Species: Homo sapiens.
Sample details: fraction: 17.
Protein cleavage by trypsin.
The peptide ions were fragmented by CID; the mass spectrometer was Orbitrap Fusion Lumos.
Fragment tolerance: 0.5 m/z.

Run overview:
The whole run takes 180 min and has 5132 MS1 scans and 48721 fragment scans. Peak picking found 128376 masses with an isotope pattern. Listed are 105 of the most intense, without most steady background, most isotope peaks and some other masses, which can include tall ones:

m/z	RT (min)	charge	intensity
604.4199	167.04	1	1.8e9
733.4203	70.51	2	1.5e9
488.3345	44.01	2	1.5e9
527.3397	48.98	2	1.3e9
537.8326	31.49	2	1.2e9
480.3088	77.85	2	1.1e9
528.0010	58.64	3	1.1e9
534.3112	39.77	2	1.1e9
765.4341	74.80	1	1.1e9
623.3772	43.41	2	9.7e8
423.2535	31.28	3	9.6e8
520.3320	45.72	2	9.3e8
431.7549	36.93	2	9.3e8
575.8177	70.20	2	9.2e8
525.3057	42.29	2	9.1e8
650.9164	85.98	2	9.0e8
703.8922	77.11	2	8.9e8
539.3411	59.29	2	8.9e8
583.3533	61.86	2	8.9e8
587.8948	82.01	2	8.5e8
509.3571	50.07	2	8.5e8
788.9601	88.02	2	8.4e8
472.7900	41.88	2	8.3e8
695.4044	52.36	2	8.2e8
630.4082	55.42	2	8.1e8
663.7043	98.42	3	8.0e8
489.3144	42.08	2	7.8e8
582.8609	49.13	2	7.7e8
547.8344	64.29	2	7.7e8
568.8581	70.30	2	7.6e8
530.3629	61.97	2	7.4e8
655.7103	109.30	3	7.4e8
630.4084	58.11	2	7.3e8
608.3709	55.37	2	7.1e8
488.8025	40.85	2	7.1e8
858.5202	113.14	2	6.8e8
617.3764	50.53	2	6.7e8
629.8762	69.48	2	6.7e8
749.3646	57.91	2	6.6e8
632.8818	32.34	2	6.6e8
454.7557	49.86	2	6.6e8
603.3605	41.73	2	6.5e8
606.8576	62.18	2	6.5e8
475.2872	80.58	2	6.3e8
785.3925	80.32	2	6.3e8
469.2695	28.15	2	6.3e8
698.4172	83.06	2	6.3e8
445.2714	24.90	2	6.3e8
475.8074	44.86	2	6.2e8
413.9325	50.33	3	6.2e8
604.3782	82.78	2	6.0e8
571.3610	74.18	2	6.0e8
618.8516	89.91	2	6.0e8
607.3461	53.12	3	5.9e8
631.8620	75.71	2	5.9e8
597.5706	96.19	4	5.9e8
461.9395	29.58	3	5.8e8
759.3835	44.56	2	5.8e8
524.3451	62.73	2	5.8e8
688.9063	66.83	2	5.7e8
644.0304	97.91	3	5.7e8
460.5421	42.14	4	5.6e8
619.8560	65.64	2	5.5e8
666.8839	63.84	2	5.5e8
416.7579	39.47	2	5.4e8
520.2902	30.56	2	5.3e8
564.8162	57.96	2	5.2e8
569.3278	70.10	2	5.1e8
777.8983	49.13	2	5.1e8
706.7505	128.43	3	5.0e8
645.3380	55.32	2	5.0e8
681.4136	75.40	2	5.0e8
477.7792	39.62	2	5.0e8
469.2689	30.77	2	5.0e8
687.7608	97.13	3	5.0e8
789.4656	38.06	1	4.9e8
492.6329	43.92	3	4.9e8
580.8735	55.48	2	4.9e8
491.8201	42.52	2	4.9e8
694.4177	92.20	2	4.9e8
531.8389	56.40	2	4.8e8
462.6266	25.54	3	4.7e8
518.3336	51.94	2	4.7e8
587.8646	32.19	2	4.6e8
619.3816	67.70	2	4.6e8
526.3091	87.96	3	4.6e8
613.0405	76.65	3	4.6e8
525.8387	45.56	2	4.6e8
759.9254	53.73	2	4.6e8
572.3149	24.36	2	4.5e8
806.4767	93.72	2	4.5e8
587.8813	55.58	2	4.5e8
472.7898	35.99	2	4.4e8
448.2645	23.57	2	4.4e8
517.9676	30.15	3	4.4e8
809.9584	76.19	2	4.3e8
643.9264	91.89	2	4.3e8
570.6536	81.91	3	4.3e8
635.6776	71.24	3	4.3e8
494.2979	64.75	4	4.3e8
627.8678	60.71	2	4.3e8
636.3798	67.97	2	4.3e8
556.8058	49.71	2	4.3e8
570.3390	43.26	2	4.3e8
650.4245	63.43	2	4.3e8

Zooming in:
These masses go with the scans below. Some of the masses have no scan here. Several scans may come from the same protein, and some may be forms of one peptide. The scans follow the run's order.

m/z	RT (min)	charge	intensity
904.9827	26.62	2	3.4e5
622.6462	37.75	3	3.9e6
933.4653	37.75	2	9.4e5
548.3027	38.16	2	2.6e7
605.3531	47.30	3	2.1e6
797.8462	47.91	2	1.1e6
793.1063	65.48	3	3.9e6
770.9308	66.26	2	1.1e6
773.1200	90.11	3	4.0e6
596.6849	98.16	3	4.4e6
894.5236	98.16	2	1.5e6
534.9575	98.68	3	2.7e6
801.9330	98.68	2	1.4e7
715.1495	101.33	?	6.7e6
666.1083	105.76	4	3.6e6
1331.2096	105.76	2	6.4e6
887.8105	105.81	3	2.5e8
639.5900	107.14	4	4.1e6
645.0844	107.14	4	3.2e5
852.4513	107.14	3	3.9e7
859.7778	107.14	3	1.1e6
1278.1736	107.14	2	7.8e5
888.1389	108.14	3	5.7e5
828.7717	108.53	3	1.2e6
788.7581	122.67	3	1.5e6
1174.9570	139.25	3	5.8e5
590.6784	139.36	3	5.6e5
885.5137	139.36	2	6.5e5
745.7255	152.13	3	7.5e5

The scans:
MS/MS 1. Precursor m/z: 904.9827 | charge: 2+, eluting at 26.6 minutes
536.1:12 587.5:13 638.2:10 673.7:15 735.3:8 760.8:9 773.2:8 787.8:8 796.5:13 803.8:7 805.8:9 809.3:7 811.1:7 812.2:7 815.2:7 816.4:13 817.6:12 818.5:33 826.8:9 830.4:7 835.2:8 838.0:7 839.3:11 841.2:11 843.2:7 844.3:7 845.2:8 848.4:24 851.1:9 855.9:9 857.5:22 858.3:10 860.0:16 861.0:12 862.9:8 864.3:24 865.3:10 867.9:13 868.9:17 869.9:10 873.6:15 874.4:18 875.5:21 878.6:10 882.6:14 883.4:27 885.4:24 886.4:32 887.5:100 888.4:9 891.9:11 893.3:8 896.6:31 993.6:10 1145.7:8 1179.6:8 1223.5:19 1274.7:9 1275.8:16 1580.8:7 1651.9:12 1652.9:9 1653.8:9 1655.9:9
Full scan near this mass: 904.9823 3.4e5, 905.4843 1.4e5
Candidate: (+229.16)-K(+229.16)TETVQEAC(+57.02)ER (90%)
Source protein: DNA fragmentation factor subunit alpha (DFFA, O00273)
Annotated peaks: 874.4 is y7-NH3, 587.5 is b1, 1274.7 is b7, 1145.7 is b6

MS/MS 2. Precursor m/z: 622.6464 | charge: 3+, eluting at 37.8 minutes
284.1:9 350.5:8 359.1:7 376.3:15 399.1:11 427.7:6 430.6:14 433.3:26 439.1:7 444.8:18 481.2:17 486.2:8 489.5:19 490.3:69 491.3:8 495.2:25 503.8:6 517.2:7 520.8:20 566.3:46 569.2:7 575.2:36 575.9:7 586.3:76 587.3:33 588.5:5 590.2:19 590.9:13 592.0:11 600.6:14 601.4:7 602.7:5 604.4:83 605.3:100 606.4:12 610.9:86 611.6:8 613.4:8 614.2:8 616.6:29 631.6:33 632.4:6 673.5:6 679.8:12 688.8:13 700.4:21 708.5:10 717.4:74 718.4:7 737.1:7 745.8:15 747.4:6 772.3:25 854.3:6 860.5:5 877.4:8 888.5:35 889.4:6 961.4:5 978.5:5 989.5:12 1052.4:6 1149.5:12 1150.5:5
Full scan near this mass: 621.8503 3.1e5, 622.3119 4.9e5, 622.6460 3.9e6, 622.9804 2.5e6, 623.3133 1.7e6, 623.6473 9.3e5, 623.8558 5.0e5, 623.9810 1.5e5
Candidate: (+229.16)-C(+57.02)SQPGETC(+57.02)LNGGK(+229.16) (99%)
Source protein: Neurogenic locus notch homolog protein 1 (NOTCH1, P46531)
Annotated peaks: 605.3 is b3, 604.4 is y4, 586.3 is y4-H2O, 717.4 is y5 or b11²⁺, 490.3 is y3, 566.3 is b8-H2O²⁺, 575.2 is b8²⁺, 888.5 is b6, 631.6 is y10²⁺ or b9²⁺, 587.3 is y4-H2O iso1, 616.6 is p-H2O³⁺, 433.3 is y2, 495.2 is b7²⁺, 700.4 is y5-NH3, 444.8 is b6²⁺, 376.3 is y1, 745.8 is b12²⁺, 688.8 is b10²⁺, 1149.5 is b8, 606.4 is b3 iso1, 679.8 is b10-H2O²⁺, 989.5 is b7, 708.5 is b11-H2O²⁺, 491.3 is y3 iso1, 486.2 is b7-H2O²⁺, 877.4 is y6, 889.4 is b6 iso1, 978.5 is y7, 1150.5 is b8 iso1

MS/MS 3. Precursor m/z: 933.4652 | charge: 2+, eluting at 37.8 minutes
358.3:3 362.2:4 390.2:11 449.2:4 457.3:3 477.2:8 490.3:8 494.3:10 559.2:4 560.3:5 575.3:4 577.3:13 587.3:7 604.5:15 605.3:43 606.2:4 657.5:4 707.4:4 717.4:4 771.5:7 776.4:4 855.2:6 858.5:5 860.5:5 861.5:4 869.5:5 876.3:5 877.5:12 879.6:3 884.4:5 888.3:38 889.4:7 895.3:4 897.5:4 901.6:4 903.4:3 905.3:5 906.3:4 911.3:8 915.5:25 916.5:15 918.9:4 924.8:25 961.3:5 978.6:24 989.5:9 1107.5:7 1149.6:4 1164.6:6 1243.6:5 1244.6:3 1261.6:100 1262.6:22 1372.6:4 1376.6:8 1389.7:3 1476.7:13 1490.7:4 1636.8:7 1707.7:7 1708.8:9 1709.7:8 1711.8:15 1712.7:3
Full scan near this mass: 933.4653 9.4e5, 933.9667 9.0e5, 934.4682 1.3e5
The same neutral mass as scan 2, in a different charge state and at about the same time. Recurring here: that scan's b3, b6, b7, b8, y3, y4, y6 and y7.
Candidate: (+229.16)-C(+57.02)SQPGETC(+57.02)LNGGK(+229.16) (99%)
Source protein: Neurogenic locus notch homolog protein 1 (NOTCH1, P46531)
Annotated peaks: 1261.6 is y10, 605.3 is b3, 888.3 is b6, 924.8 is p-H2O²⁺, 978.6 is y7, 604.5 is y4, 577.3 is a3, 1476.7 is y12, 877.5 is y6, 390.2 is b1, 989.5 is b7, 477.2 is b2, 1376.6 is b10, 490.3 is y3, 889.4 is b6 iso1, 1107.5 is y8, 1164.6 is y9, 1243.6 is y10-H2O, 717.4 is y5, 1490.7 is b12, 1149.6 is b8, 362.2 is a1, 606.2 is b3 iso1, 449.2 is a2, 1372.6 is y11-NH3, 1389.7 is y11, 358.3 is y1-H2O

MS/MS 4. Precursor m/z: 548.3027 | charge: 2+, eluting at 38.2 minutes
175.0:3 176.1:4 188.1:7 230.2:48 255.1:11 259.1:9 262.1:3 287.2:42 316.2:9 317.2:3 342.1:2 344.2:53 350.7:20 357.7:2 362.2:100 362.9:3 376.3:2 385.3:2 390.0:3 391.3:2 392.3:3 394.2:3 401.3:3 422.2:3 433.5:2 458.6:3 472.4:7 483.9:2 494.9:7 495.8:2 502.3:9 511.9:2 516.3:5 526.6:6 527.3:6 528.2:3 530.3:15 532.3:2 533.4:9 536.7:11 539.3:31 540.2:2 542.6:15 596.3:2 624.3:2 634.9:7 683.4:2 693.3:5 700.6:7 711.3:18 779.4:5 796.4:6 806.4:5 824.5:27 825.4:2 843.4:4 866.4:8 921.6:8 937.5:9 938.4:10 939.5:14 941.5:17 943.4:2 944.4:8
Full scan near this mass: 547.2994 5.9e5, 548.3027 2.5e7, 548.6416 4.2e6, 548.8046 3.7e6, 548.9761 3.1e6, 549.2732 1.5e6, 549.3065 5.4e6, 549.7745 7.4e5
Candidate: (+229.16)-SGSYSLPR (99%)
Source protein: Specifically androgen-regulated gene protein (SARG, Q9BW04)
Annotated peaks: 539.3 is p-H2O²⁺, 824.5 is b6, 711.3 is b5, 255.1 is y2-NH3, 921.6 is b7, 472.4 is y4, 806.4 is b6-H2O, 693.3 is b5-H2O, 779.4 is y7, 175.0 is y1, 825.4 is b6 iso1, 385.3 is y3, 624.3 is b4

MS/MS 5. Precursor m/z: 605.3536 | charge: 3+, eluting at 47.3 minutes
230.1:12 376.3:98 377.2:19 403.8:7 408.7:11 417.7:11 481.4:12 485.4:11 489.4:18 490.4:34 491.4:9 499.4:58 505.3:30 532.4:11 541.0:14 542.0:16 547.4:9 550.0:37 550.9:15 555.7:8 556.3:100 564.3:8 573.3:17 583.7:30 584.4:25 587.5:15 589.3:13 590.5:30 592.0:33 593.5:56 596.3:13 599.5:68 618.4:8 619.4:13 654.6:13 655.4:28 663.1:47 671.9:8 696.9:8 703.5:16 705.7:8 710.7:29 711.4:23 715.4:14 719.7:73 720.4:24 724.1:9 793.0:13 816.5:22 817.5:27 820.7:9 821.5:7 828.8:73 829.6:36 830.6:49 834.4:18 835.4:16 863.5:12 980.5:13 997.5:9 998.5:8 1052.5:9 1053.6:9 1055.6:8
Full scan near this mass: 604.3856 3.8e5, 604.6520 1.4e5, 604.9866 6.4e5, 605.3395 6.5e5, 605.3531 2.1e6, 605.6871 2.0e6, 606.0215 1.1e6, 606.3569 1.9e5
Candidate: (+229.16)-K(+229.16)C(+57.02)SYNVVEK(+229.16) (98%)
Source protein: F-box only protein 30 (FBXO30, Q8TB52)
Annotated peaks: 556.3 is b5²⁺, 376.3 is y1, 719.7 is b8²⁺ or a2, 599.5 is p-H2O³⁺, 499.4 is b4²⁺, 490.4 is b4-H2O²⁺ or y6²⁺, 505.3 is y2, 655.4 is b7²⁺, 817.5 is y5, 816.5 is b3-H2O, 377.2 is y1 iso1, 834.4 is b3, 703.5 is y4, 587.5 is b1, 980.5 is y6, 417.7 is b3²⁺, 997.5 is b4, 547.4 is b5-H2O²⁺

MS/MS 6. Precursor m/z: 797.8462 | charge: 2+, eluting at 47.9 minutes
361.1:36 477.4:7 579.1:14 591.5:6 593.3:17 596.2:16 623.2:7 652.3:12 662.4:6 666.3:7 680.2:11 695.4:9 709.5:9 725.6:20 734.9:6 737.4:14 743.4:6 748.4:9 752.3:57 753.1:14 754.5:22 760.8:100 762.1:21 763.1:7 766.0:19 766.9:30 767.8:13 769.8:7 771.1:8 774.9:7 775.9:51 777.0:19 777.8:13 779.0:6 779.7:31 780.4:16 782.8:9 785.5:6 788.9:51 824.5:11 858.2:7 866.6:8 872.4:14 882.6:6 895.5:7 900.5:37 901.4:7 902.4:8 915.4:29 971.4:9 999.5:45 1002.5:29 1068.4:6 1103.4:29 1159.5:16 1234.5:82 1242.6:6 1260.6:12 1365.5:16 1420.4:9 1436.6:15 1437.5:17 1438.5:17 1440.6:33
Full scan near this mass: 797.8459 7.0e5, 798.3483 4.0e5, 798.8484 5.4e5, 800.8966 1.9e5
Candidate: (+229.16)-DM(+15.99)TSGYVC(+57.02)TC(+57.02)R (99%)
Source protein: Neurogenic locus notch homolog protein 1 (NOTCH1, P46531)
Annotated peaks: 788.9 is p-H2O²⁺, 999.5 is b7, 900.5 is b6, 1002.5 is y8, 1103.4 is y9, 915.4 is y7, 593.3 is b3, 596.2 is y4, 1159.5 is b8, 737.4 is b5, 872.4 is a6, 579.1 is y4-NH3, 1260.6 is b9, 652.3 is a4, 680.2 is b4, 695.4 is y5, 1420.4 is b10, 858.2 is y6, 901.4 is b6 iso1, 1242.6 is b9-H2O, 662.4 is b4-H2O

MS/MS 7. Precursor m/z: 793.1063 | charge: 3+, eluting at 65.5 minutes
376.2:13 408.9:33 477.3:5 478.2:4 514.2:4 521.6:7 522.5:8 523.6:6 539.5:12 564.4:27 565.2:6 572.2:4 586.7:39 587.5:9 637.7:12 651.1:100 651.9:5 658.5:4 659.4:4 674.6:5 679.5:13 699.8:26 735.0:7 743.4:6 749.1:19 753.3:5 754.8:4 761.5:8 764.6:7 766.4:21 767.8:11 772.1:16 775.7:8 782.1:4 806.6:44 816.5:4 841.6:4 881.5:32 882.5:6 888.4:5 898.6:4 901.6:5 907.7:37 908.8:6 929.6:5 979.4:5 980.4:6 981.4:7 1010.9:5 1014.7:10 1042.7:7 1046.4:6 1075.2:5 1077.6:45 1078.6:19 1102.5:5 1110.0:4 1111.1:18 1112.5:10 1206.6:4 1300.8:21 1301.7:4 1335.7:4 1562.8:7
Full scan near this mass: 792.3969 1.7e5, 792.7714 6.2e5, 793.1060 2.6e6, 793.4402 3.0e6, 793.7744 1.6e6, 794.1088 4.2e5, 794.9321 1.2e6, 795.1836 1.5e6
Candidate: (+229.16)-K(+229.16)NDILEEPVDSDSTK(+229.16) (99%)
Source protein: Zinc finger protein 644 (ZNF644, Q9H582)
Annotated peaks: 651.1 is b7²⁺, 1077.6 is y8, 806.6 is b10²⁺, 586.7 is b6²⁺, 907.7 is b12²⁺, 408.9 is b3²⁺, 881.5 is y6, 564.4 is y3, 699.8 is b8²⁺, 766.4 is y5, 1300.8 is b7, 1078.6 is y8 iso1, 749.1 is b9²⁺, 679.5 is y4, 376.2 is y1, 539.5 is y8²⁺, 1014.7 is a5, 1042.7 is b5, 882.5 is y6 iso1, 565.2 is y3 iso1, 980.4 is y7, 929.6 is b4, 901.6 is a4, 477.3 is y2, 659.4 is y10-H2O²⁺, 816.5 is b3, 898.6 is b12-H2O²⁺, 1301.7 is b7 iso1, 1206.6 is y9, 1335.7 is y10

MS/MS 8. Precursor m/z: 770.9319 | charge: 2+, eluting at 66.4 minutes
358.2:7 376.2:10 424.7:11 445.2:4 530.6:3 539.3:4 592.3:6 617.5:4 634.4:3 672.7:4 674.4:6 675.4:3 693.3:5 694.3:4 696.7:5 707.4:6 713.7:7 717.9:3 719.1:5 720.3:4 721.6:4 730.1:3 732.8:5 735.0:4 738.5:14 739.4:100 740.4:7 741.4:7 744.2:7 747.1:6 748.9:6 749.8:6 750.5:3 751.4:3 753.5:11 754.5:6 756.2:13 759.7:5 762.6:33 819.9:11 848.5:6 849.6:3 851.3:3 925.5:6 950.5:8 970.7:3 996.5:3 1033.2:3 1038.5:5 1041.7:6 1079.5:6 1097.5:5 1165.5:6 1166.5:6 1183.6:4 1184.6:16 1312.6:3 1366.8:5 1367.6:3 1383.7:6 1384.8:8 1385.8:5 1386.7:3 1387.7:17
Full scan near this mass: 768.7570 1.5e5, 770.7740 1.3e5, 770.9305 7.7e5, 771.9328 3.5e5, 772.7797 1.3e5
Candidate: (+229.16)-QSFTC(+57.02)ALQK(+229.16) (98%)
Source protein: GRAM domain-containing protein 2B (GRAMD2B, Q96HH9)
Annotated peaks: 424.7 is y5²⁺, 376.2 is y1, 1166.5 is y8-NH3, 1079.5 is y7-NH3, 848.5 is y5, 592.3 is b3, 693.3 is b4, 445.2 is b2, 1183.6 is y8, 617.5 is y3, 849.6 is y5 iso1

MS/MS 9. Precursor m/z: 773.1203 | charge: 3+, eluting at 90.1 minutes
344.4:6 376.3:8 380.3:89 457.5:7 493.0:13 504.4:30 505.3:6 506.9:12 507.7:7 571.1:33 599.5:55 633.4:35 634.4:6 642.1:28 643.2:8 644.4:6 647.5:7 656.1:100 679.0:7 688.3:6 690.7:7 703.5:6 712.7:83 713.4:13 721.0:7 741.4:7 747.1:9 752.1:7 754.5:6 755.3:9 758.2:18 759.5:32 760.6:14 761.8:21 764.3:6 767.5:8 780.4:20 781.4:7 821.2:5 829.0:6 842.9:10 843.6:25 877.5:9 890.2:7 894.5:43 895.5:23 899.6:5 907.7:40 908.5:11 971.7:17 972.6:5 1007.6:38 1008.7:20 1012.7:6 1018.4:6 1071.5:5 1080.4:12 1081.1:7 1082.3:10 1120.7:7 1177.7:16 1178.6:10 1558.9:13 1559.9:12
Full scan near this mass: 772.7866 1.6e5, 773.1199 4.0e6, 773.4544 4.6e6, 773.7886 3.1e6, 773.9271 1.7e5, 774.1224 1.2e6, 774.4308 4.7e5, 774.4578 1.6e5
Candidate: (+229.16)-K(+229.16)GDGPVQGIINFEQK(+229.16) (99%)
Source protein: Superoxide dismutase [Cu-Zn] (SOD1, P00441)
Annotated peaks: 656.1 is b9²⁺, 380.3 is b3²⁺, 712.7 is b10²⁺, 599.5 is b8²⁺, 894.5 is y5, 907.7 is b13²⁺, 1007.6 is y6, 633.4 is y3, 571.1 is b7²⁺, 759.5 is b3, 504.4 is y2 or y6²⁺, 780.4 is y4, 1008.7 is y6 iso1, 971.7 is b14²⁺, 1177.7 is y8, 760.6 is b3 iso1, 1558.9 is y12, 506.9 is b6²⁺, 1559.9 is y12 iso1, 842.9 is b12²⁺, 1178.6 is y8 iso1, 877.5 is y5-NH3, 376.3 is y1, 741.4 is b3-H2O, 781.4 is y4 iso1, 1120.7 is y7, 457.5 is b5²⁺, 634.4 is y3 iso1, 1012.7 is b6

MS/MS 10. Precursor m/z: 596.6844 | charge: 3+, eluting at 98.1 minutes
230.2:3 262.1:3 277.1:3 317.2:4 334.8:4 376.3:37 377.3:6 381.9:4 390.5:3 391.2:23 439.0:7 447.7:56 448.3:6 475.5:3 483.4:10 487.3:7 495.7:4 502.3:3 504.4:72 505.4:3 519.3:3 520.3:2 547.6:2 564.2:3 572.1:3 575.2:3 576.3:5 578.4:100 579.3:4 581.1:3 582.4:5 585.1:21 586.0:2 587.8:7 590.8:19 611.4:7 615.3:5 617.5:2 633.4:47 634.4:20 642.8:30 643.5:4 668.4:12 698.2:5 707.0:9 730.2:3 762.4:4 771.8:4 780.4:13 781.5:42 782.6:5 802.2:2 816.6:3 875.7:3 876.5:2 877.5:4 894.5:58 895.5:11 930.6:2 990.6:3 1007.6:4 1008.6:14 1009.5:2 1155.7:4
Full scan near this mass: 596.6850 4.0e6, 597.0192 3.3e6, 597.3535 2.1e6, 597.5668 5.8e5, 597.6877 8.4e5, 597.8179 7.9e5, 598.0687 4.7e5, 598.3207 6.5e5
Relative to scan 9, this peptide measures about 529.31 Da lighter. The peaks in common include scan 9's y1, y3, y4, y5 and y6. Moved by the same mass, divided by the ion's charge: scan 9's b6 to 483.4 (b3 here), b9²⁺ to 391.2 (b6²⁺ here), b10²⁺ to 447.7 (b7²⁺ here), b12²⁺ to 578.4 (b9²⁺ here), b13²⁺ to 642.8 (b10²⁺ here).
Candidate: (+229.16)-GPVQGIINFEQK(+229.16) (99%)
Source protein: Superoxide dismutase [Cu-Zn] (SOD1, P00441)
Annotated peaks: 578.4 is b9²⁺, 504.4 is y2 or y6²⁺, 894.5 is y5, 447.7 is b7²⁺, 633.4 is y3, 781.5 is b6, 376.3 is y1, 642.8 is b10²⁺, 391.2 is b6²⁺, 634.4 is y3 iso1, 590.8 is p-H2O³⁺, 1008.6 is b8, 780.4 is y4, 668.4 is b5, 895.5 is y5 iso1, 483.4 is b3, 707.0 is b11²⁺, 487.3 is y2-NH3, 611.4 is b4, 377.3 is y1 iso1, 782.6 is b6 iso1, 1007.6 is y6, 317.2 is y3²⁺, 1155.7 is b9, 1009.5 is b8 iso1

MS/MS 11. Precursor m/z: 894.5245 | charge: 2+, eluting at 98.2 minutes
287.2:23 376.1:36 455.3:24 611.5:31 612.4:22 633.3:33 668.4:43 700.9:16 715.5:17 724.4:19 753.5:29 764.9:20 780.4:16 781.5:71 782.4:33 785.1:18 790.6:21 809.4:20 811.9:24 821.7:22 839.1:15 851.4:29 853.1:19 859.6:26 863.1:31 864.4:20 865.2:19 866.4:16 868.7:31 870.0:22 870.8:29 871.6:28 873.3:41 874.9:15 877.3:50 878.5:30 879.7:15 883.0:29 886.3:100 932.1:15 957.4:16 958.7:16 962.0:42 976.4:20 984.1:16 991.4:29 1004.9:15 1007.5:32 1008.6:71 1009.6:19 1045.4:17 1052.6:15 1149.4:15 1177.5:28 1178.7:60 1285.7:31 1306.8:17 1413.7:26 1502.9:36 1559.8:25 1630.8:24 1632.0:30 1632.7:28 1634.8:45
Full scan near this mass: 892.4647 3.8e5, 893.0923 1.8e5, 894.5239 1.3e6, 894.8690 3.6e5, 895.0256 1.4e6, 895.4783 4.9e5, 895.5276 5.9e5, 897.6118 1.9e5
The same neutral mass as scan 10, at another charge and at about the same time. Recurring here: scan 10's b4, b5, b6, b8, y1, y3, y4 and y6.
Candidate: (+229.16)-GPVQGIINFEQK(+229.16) (99%)
Source protein: Superoxide dismutase [Cu-Zn] (SOD1, P00441)
Annotated peaks: 886.3 is p-NH3²⁺, 781.5 is b6, 1008.6 is b8, 668.4 is b5, 376.1 is y1, 782.4 is b6 iso1, 633.3 is y3, 1007.5 is y6, 611.5 is b4, 753.5 is a6, 1177.5 is y8, 455.3 is a3, 287.2 is b1, 1009.6 is b8 iso1, 780.4 is y4

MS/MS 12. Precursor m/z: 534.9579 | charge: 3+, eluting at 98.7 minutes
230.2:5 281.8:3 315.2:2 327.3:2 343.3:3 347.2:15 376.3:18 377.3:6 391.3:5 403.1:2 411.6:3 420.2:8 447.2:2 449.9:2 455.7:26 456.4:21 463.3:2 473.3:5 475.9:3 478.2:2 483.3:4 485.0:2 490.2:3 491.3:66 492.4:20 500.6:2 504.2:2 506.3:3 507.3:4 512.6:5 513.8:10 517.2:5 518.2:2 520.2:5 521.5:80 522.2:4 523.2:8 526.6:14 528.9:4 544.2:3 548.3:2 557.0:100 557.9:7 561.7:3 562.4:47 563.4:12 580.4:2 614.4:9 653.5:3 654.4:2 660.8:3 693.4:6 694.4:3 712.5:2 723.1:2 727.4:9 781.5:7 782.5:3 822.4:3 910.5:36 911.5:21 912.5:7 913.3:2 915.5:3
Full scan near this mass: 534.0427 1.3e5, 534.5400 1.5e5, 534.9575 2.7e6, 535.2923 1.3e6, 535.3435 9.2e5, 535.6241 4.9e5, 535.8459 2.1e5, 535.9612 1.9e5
Candidate: (+229.16)-YIFQEMADK(+229.16) (99%)
Source protein: Coatomer subunit epsilon (COPE, O14579)
Annotated peaks: 557.0 is b7²⁺, 521.5 is b6²⁺, 491.3 is y2, 562.4 is y3, 910.5 is b5, 455.7 is b5²⁺, 911.5 is b5 iso1, 492.4 is y2 iso1, 376.3 is y1, 347.2 is y4²⁺, 563.4 is y3 iso1, 614.4 is b8²⁺, 781.5 is b4, 377.3 is y1 iso1, 693.4 is y4, 391.3 is b4²⁺, 473.3 is y2-H2O, 782.5 is b4 iso1, 653.5 is b3, 475.9 is y6²⁺, 822.4 is y5, 694.4 is y4 iso1, 506.3 is b2

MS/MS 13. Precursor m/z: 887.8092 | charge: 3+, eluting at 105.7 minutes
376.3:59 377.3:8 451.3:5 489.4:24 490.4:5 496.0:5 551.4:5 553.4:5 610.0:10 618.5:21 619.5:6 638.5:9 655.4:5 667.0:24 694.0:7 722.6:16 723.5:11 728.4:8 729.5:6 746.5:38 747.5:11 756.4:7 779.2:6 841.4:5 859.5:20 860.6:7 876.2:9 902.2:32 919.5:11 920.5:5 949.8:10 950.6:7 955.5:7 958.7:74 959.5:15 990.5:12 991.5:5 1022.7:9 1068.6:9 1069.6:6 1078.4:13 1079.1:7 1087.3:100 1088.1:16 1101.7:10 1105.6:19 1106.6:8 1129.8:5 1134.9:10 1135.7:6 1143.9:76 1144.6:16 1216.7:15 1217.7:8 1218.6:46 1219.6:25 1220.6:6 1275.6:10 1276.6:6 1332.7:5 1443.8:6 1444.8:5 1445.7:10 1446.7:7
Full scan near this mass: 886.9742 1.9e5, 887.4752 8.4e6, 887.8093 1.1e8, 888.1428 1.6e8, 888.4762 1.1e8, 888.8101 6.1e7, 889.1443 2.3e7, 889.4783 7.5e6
Candidate: (+229.16)-APQETYADIGGLDNQIQEIK(+229.16) (99%)
Source protein: 26S proteasome regulatory subunit 4 (PSMC1, P62191)
Annotated peaks: 1087.3 is b18²⁺, 1143.9 is b19²⁺, 958.7 is b16²⁺, 376.3 is y1, 1218.6 is b9, 746.5 is y4, 902.2 is b15²⁺, 1219.6 is b9 iso1, 667.0 is b11²⁺, 489.4 is y2, 618.5 is y3, 859.5 is y5, 1105.6 is b8, 722.6 is y11²⁺, 1216.7 is y8, 990.5 is b7, 919.5 is b6, 747.5 is y4 iso1, 610.0 is b9²⁺, 1101.7 is y7, 1445.7 is b12, 1275.6 is b10, 1022.7 is b17²⁺, 1068.6 is y17²⁺, 638.5 is b10²⁺, 1106.6 is b8 iso1, 1217.7 is y8 iso1, 377.3 is y1 iso1, 860.6 is y5 iso1, 756.4 is b5, 1446.7 is b12 iso1, 694.0 is y10²⁺, 1276.6 is b10 iso1, 1443.8 is y11, 779.2 is y12²⁺, 619.5 is y3 iso1, 991.5 is b7 iso1, 1332.7 is b11, 655.4 is b4, 490.4 is y2 iso1, 1444.8 is y11 iso1, 551.4 is y7²⁺, 920.5 is b6 iso1

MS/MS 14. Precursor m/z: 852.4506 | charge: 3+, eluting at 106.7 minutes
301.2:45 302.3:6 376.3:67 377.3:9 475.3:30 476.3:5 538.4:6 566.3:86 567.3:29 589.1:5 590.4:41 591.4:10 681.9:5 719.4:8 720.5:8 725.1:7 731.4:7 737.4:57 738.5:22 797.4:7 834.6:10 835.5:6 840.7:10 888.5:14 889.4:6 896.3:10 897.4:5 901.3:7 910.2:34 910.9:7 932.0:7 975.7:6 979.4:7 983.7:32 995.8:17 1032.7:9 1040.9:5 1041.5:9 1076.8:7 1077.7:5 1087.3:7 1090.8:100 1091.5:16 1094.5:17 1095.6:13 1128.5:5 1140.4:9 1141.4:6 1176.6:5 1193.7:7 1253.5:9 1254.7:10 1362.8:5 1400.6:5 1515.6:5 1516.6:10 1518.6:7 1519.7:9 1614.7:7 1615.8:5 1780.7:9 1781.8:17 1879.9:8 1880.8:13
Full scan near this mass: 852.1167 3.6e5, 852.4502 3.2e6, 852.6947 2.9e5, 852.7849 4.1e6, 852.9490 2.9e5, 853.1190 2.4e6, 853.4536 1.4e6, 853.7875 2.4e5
Candidate: (+229.16)-APPAPGPASGGSGEVDELFDVK(+229.16) (99%)
Source protein: Coatomer subunit epsilon (COPE, O14579)
Annotated peaks: 1090.8 is b21²⁺, 566.3 is b4, 376.3 is y1, 737.4 is y4, 301.2 is b1, 590.4 is y3, 910.2 is b18²⁺, 983.7 is b19²⁺, 475.3 is y2, 567.3 is b4 iso1, 738.5 is y4 iso1, 1094.5 is y7, 995.8 is y18²⁺, 888.5 is b8, 1095.6 is y7 iso1, 834.6 is y14²⁺, 591.4 is y3 iso1, 377.3 is y1 iso1, 1032.7 is b10 or b20-NH3²⁺, 719.4 is y4-H2O, 979.4 is y6, 1193.7 is y8, 731.4 is b15²⁺, 975.7 is b9, 889.4 is b8 iso1, 538.4 is a4, 1128.5 is y21²⁺, 476.3 is y2 iso1, 1040.9 is b20²⁺, 681.9 is b14²⁺

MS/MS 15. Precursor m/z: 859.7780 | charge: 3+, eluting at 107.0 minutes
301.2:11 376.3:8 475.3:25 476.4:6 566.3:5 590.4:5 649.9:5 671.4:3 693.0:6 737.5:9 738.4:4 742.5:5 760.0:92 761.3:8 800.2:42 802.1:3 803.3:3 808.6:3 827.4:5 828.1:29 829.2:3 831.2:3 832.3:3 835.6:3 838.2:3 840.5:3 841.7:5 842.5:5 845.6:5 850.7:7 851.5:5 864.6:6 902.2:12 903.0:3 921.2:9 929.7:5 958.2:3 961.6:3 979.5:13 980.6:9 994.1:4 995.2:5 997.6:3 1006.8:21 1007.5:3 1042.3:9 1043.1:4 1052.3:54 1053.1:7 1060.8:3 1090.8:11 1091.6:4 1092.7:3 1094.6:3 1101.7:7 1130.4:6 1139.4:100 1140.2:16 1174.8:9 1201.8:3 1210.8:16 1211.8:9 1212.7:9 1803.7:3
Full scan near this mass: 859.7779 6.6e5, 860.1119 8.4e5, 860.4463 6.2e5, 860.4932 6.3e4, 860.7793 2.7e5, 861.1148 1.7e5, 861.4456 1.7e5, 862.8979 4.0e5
Against scan 14, this peptide measures about 21.98 Da heavier. The peaks in common include scan 14's b1, b4, y1, y2, y3, y4 and y6. Shifted by that mass, divided by the ion's charge: that scan's b18²⁺ to 921.2, b20²⁺ to 1052.3, b21²⁺ to 1101.7, y14²⁺ to 845.6, y18²⁺ to 1006.8.
Candidate: (+229.16)-APPAPGPASGGSGEVDELFDVK(+229.16) and a sodium ion in place of a proton (+21.982 Da), position not fixed by the fragments (90%)
Source protein: Coatomer subunit epsilon (COPE, O14579)
Annotated peaks: 1139.4 is y21²⁺, 1052.3 is b20²⁺, 800.2 is b16²⁺, 475.3 is y2, 1006.8 is y18²⁺, 979.5 is y6, 1090.8 is y20²⁺, 301.2 is b1, 921.2 is b18²⁺, 980.6 is y6 iso1, 737.5 is y4, 1042.3 is y19²⁺, 376.3 is y1, 1101.7 is b21²⁺, 864.6 is b17²⁺, 476.4 is y2 iso1, 566.3 is b4, 929.7 is y16²⁺, 590.4 is y3, 845.6 is y14²⁺, 738.4 is y4 iso1, 958.2 is y17²⁺, 802.1 is y13²⁺, 997.6 is y18-H2O²⁺, 961.6 is y6-H2O

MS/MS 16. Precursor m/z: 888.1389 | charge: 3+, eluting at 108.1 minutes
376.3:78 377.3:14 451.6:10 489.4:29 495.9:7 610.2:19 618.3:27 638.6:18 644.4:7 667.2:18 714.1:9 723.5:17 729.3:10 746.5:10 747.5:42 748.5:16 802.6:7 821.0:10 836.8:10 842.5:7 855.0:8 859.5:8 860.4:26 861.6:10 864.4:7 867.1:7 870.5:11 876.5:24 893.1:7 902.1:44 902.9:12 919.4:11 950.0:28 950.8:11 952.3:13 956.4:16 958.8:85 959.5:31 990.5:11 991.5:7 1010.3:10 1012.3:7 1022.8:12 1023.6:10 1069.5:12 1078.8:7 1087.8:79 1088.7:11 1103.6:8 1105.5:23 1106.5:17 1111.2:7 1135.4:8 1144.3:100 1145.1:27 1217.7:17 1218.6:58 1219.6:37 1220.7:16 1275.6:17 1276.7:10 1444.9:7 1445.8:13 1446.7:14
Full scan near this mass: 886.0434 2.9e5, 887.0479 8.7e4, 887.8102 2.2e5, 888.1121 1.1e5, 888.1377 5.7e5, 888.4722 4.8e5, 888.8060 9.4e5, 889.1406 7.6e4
Relative to scan 13, the neutral mass is about 0.99 Da heavier. Recurring here: that scan's b12, b15²⁺, b16²⁺, b18²⁺, b19²⁺, y1, y2 and y3.
Candidate: (+229.16)-APQETYADIGGLDNQIQ(+0.98)EIK(+229.16) (75%) or (+229.16)-APQETYADIGGLDN(+0.98)QIQEIK(+229.16) (15%) or (+229.16)-APQETYADIGGLDNQ(+0.98)IQEIK(+229.16) (5%)
Source protein: 26S proteasome regulatory subunit 4 (PSMC1, P62191)
Annotated peaks under the best match: 1144.3 is b19²⁺, 958.8 is b16²⁺, 1087.8 is b18²⁺, 376.3 is y1, 1218.6 is b9, 902.1 is b15²⁺, 747.5 is y4, 1219.6 is b9 iso1, 489.4 is y2, 618.3 is y3, 860.4 is y5, 1105.5 is b8, 638.6 is b10²⁺, 1106.5 is b8 iso1, 1275.6 is b10, 1217.7 is y8, 748.5 is y4 iso1, 377.3 is y1 iso1, 1446.7 is b12 iso1, 1445.8 is b12, 1069.5 is y17²⁺, 919.4 is b6, 990.5 is b7, 861.6 is y5 iso1, 1276.7 is b10 iso1, 495.9 is b7²⁺, 991.5 is b7 iso1, 893.1 is b15-H2O²⁺, 842.5 is y5-H2O, 1444.9 is y11

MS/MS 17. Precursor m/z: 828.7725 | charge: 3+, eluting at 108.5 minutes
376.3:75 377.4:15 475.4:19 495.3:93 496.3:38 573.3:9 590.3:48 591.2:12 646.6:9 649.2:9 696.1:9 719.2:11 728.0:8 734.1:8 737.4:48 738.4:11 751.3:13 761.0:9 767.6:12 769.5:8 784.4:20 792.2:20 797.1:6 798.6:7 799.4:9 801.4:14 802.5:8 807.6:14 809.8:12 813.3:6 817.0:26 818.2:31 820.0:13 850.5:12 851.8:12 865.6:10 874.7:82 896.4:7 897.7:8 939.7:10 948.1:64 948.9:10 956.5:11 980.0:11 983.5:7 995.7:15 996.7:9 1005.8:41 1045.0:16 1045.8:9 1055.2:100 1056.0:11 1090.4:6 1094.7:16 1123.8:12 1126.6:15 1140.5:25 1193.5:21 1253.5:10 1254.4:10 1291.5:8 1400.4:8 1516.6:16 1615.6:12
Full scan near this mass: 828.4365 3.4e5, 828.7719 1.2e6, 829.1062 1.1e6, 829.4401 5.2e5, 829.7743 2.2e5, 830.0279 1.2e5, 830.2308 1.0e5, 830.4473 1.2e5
Relative to scan 14, this peptide measures about 71.03 Da lighter. Recurring here: scan 14's y1, y2, y3, y4, y7, y8 and y18²⁺. Shifted by that mass, divided by the ion's charge: that scan's b4 to 495.3 (b3 here), b14²⁺ to 646.6 (b13²⁺ here), b15²⁺ to 696.1 (b14²⁺ here), b18²⁺ to 874.7 (b17²⁺ here), b19²⁺ to 948.1 (b18²⁺ here).
Candidate: (+229.16)-PPAPGPASGGSGEVDELFDVK(+229.16) (99%)
Source protein: Coatomer subunit epsilon (COPE, O14579)
Annotated peaks: 1055.2 is b20²⁺, 495.3 is b3, 874.7 is b17²⁺, 376.3 is y1, 948.1 is b18²⁺, 590.3 is y3, 737.4 is y4, 1005.8 is b19²⁺, 496.3 is b3 iso1, 818.2 is b16²⁺, 1193.5 is y8, 475.4 is y2, 1094.7 is y7, 995.7 is y18²⁺, 377.4 is y1 iso1, 850.5 is y5, 591.2 is y3 iso1, 738.4 is y4 iso1, 865.6 is b17-H2O²⁺, 799.4 is b7-H2O, 646.6 is b13²⁺, 696.1 is b14²⁺, 649.2 is b5, 1291.5 is b13, 734.1 is y11²⁺

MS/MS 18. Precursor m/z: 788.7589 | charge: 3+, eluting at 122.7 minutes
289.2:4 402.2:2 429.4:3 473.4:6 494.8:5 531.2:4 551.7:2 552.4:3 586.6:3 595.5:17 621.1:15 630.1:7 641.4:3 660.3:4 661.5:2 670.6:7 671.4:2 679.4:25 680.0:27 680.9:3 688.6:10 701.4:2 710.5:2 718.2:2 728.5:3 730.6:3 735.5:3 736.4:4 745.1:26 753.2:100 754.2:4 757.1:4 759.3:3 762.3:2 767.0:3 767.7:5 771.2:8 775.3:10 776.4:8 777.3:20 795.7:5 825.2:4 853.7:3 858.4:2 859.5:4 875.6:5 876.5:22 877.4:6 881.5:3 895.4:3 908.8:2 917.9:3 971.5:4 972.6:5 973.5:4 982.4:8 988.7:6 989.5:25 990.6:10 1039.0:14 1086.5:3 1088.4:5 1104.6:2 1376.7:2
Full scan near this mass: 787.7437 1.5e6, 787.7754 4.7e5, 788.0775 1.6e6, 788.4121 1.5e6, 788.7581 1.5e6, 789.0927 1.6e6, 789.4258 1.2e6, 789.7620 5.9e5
Candidate: (+229.16)-VLQASFLNSSVLTDEELNR (99%)
Source protein: Zinc fingers and homeoboxes protein 1 (ZHX1, Q9UKY1)
Annotated peaks: 745.1 is b12²⁺, 679.4 is b11-H2O²⁺, 989.5 is y8, 876.5 is y7, 595.5 is b9²⁺, 1039.0 is b17²⁺, 990.6 is y8 iso1, 688.6 is b11²⁺, 775.3 is y6, 988.7 is b7, 877.4 is y7 iso1, 875.6 is b6, 795.7 is b13²⁺, 660.3 is y5, 531.2 is y4, 289.2 is y2, 859.5 is y7-NH3, 641.4 is b4, 728.5 is b5, 552.4 is b3-H2O, 1376.7 is y12, 402.2 is y3, 661.5 is y5 iso1, 858.4 is y7-H2O, 710.5 is b5-H2O

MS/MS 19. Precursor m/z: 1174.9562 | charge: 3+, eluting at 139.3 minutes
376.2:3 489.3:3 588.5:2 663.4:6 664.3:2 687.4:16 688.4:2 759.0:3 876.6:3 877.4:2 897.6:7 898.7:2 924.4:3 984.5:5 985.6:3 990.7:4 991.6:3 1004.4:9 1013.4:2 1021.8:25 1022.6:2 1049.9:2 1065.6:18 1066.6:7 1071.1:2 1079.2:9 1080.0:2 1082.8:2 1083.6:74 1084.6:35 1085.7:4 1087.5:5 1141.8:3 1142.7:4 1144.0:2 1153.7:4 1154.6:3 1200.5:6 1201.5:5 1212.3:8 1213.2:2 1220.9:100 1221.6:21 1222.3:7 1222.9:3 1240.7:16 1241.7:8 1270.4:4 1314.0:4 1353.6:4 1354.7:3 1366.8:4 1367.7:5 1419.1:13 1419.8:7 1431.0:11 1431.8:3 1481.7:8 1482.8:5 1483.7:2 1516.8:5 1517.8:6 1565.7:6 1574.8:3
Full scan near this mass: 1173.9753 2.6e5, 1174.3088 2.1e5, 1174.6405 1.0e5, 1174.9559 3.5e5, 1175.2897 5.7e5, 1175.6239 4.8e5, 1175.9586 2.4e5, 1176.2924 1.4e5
Candidate: (+229.16)-QTEVPLSVPWDPSNQVYLSYNNVSSLK(+229.16) (99%)
Source protein: Acyl-coenzyme A thioesterase 11 (ACOT11, Q8WXI4)
Annotated peaks: 1220.9 is y19²⁺, 1083.6 is b8, 1084.6 is b8 iso1, 1021.8 is y16²⁺, 1065.6 is b8-H2O, 1240.7 is y9, 687.4 is b4, 1419.1 is y23²⁺, 1431.0 is b23²⁺, 1004.4 is b16²⁺, 1079.2 is y17²⁺, 1212.3 is y19-NH3²⁺, 1481.7 is b11, 1241.7 is y9 iso1, 897.6 is b6, 1517.8 is b25²⁺, 663.4 is y4, 1516.8 is y11, 1482.8 is b11 iso1, 984.5 is b7, 1153.7 is y8, 1270.4 is y20²⁺, 990.7 is y7, 1353.6 is y10, 1366.8 is b10, 376.2 is y1, 1154.6 is y8 iso1, 991.6 is y7 iso1, 876.6 is y6, 489.3 is y2, 1354.7 is y10 iso1, 759.0 is y11²⁺, 985.6 is b7 iso1, 588.5 is b3, 688.4 is b4 iso1, 877.4 is y6 iso1, 664.3 is y4 iso1, 898.7 is b6 iso1

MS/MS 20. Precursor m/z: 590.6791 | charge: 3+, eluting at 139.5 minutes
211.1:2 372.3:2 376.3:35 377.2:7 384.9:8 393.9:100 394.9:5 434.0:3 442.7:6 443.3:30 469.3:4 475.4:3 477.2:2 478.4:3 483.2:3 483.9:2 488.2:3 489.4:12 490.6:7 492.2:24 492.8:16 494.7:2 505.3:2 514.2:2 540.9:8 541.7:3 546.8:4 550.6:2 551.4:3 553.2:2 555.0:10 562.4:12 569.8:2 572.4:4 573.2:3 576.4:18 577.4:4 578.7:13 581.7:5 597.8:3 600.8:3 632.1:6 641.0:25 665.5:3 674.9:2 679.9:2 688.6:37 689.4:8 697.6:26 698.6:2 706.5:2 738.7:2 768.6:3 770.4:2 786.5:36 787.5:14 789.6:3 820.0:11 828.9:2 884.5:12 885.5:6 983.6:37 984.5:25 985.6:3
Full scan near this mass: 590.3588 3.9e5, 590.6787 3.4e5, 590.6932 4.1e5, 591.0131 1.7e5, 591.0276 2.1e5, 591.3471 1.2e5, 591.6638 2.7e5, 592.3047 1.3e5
Candidate: (+229.16)-C(+57.02)EGIVPVPLAEK(+229.16) (99%)
Source protein: Small ribosomal subunit protein bS6m (MRPS6, P82932)
Annotated peaks: 393.9 is y5²⁺, 786.5 is y5, 376.3 is y1, 443.3 is y6²⁺ or b6²⁺, 492.2 is y7²⁺, 576.4 is y3, 492.8 is b7²⁺, 787.5 is y5 iso1, 377.2 is y1 iso1, 577.4 is y3 iso1, 768.6 is y5-H2O, 505.3 is y2

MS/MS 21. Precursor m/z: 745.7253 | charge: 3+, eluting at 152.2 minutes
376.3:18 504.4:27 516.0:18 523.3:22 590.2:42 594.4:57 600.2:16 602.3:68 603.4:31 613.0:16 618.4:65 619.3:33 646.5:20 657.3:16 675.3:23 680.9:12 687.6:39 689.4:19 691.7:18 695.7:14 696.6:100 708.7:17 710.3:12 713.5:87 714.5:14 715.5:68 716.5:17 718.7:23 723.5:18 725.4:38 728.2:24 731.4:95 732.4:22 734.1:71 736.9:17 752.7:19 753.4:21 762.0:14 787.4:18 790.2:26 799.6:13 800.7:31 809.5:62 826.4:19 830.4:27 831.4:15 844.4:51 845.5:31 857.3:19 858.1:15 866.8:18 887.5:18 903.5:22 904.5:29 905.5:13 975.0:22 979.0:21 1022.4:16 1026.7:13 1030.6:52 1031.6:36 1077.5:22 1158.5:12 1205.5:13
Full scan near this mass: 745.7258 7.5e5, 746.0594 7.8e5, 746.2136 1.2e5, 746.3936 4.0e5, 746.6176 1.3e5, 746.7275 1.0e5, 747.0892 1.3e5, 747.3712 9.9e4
Candidate: (+229.16)-GDTVIDGW(+3.99)QWLINDTLR (90%)
Source protein: Tubulin-specific chaperone D (TBCD, Q9BTW9)
Annotated peaks: 696.6 is b10²⁺, 731.4 is y6, 602.3 is b4, 715.5 is b5, 618.4 is y5, 809.5 is b12²⁺, 594.4 is b9-H2O²⁺, 1030.6 is y8, 844.4 is y7, 687.6 is b10-H2O²⁺, 1031.6 is y8 iso1, 619.3 is y5 iso1, 845.5 is y7 iso1, 800.7 is b12-H2O²⁺, 830.4 is b6, 504.4 is y4, 675.3 is y10²⁺, 732.4 is y6 iso1, 1077.5 is b8, 516.0 is y8²⁺, 887.5 is b7, 716.5 is b5 iso1, 831.4 is b6 iso1, 1158.5 is y9

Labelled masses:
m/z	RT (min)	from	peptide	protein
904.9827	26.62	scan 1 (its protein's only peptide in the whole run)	(+229.16)-K(+229.16)TETVQEAC(+57.02)ER	DFFA (rests on one peptide)
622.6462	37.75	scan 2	(+229.16)-C(+57.02)SQPGETC(+57.02)LNGGK(+229.16)	NOTCH1
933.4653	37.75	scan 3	(+229.16)-C(+57.02)SQPGETC(+57.02)LNGGK(+229.16)	NOTCH1
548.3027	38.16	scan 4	(+229.16)-SGSYSLPR	SARG
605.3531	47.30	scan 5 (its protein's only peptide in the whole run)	(+229.16)-K(+229.16)C(+57.02)SYNVVEK(+229.16)	FBXO30 (rests on one peptide)
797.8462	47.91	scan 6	(+229.16)-DM(+15.99)TSGYVC(+57.02)TC(+57.02)R	NOTCH1
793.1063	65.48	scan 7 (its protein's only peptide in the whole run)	(+229.16)-K(+229.16)NDILEEPVDSDSTK(+229.16)	ZNF644 (rests on one peptide)
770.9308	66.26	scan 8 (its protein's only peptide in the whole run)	(+229.16)-QSFTC(+57.02)ALQK(+229.16)	GRAMD2B (rests on one peptide)
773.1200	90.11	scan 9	(+229.16)-K(+229.16)GDGPVQGIINFEQK(+229.16)	SOD1
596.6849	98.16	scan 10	(+229.16)-GPVQGIINFEQK(+229.16)	SOD1
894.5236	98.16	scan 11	(+229.16)-GPVQGIINFEQK(+229.16)	SOD1
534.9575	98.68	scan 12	(+229.16)-YIFQEMADK(+229.16)	COPE
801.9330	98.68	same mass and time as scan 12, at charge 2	(+229.16)-YIFQEMADK(+229.16)	COPE
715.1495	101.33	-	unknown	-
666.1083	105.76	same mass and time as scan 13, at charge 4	(+229.16)-APQETYADIGGLDNQIQEIK(+229.16)	PSMC1
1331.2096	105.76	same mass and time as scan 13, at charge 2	(+229.16)-APQETYADIGGLDNQIQEIK(+229.16)	PSMC1
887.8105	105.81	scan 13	(+229.16)-APQETYADIGGLDNQIQEIK(+229.16)	PSMC1
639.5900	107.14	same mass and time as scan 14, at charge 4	(+229.16)-APPAPGPASGGSGEVDELFDVK(+229.16)	COPE
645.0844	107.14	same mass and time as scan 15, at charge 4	(+229.16)-APPAPGPASGGSGEVDELFDVK(+229.16) and a sodium ion in place of a proton (+21.982 Da), position not fixed by the fragments	COPE
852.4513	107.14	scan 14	(+229.16)-APPAPGPASGGSGEVDELFDVK(+229.16)	COPE
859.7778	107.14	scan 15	(+229.16)-APPAPGPASGGSGEVDELFDVK(+229.16) with a sodium ion in place of a proton (+21.982 Da); the site is not settled	COPE
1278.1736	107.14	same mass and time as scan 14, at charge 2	(+229.16)-APPAPGPASGGSGEVDELFDVK(+229.16)	COPE
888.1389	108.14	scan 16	(+229.16)-APQETYADIGGLDNQIQ(+0.98)EIK(+229.16) (site uncertain)	PSMC1
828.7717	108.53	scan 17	(+229.16)-PPAPGPASGGSGEVDELFDVK(+229.16)	COPE
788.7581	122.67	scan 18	(+229.16)-VLQASFLNSSVLTDEELNR	ZHX1
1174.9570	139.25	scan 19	(+229.16)-QTEVPLSVPWDPSNQVYLSYNNVSSLK(+229.16)	ACOT11
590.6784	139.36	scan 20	(+229.16)-C(+57.02)EGIVPVPLAEK(+229.16)	MRPS6
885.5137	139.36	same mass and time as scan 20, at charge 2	(+229.16)-C(+57.02)EGIVPVPLAEK(+229.16)	MRPS6
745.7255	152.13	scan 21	(+229.16)-GDTVIDGW(+3.99)QWLINDTLR	TBCD

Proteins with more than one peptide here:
- Scans 2, 3 and 6: 2 peptides of Neurogenic locus notch homolog protein 1 (NOTCH1, P46531). These scans cover residues 24-36 and 770-780 of its 2555 residues.
- Scans 9, 10 and 11: 2 peptides of Superoxide dismutase [Cu-Zn] (SOD1, P00441). These scans cover residues 10-24 of its 154 residues.
- Scans 12, 14, 15 and 17: 3 peptides of Coatomer subunit epsilon (COPE, O14579). These scans cover residues 2-23 and 203-211 of its 308 residues.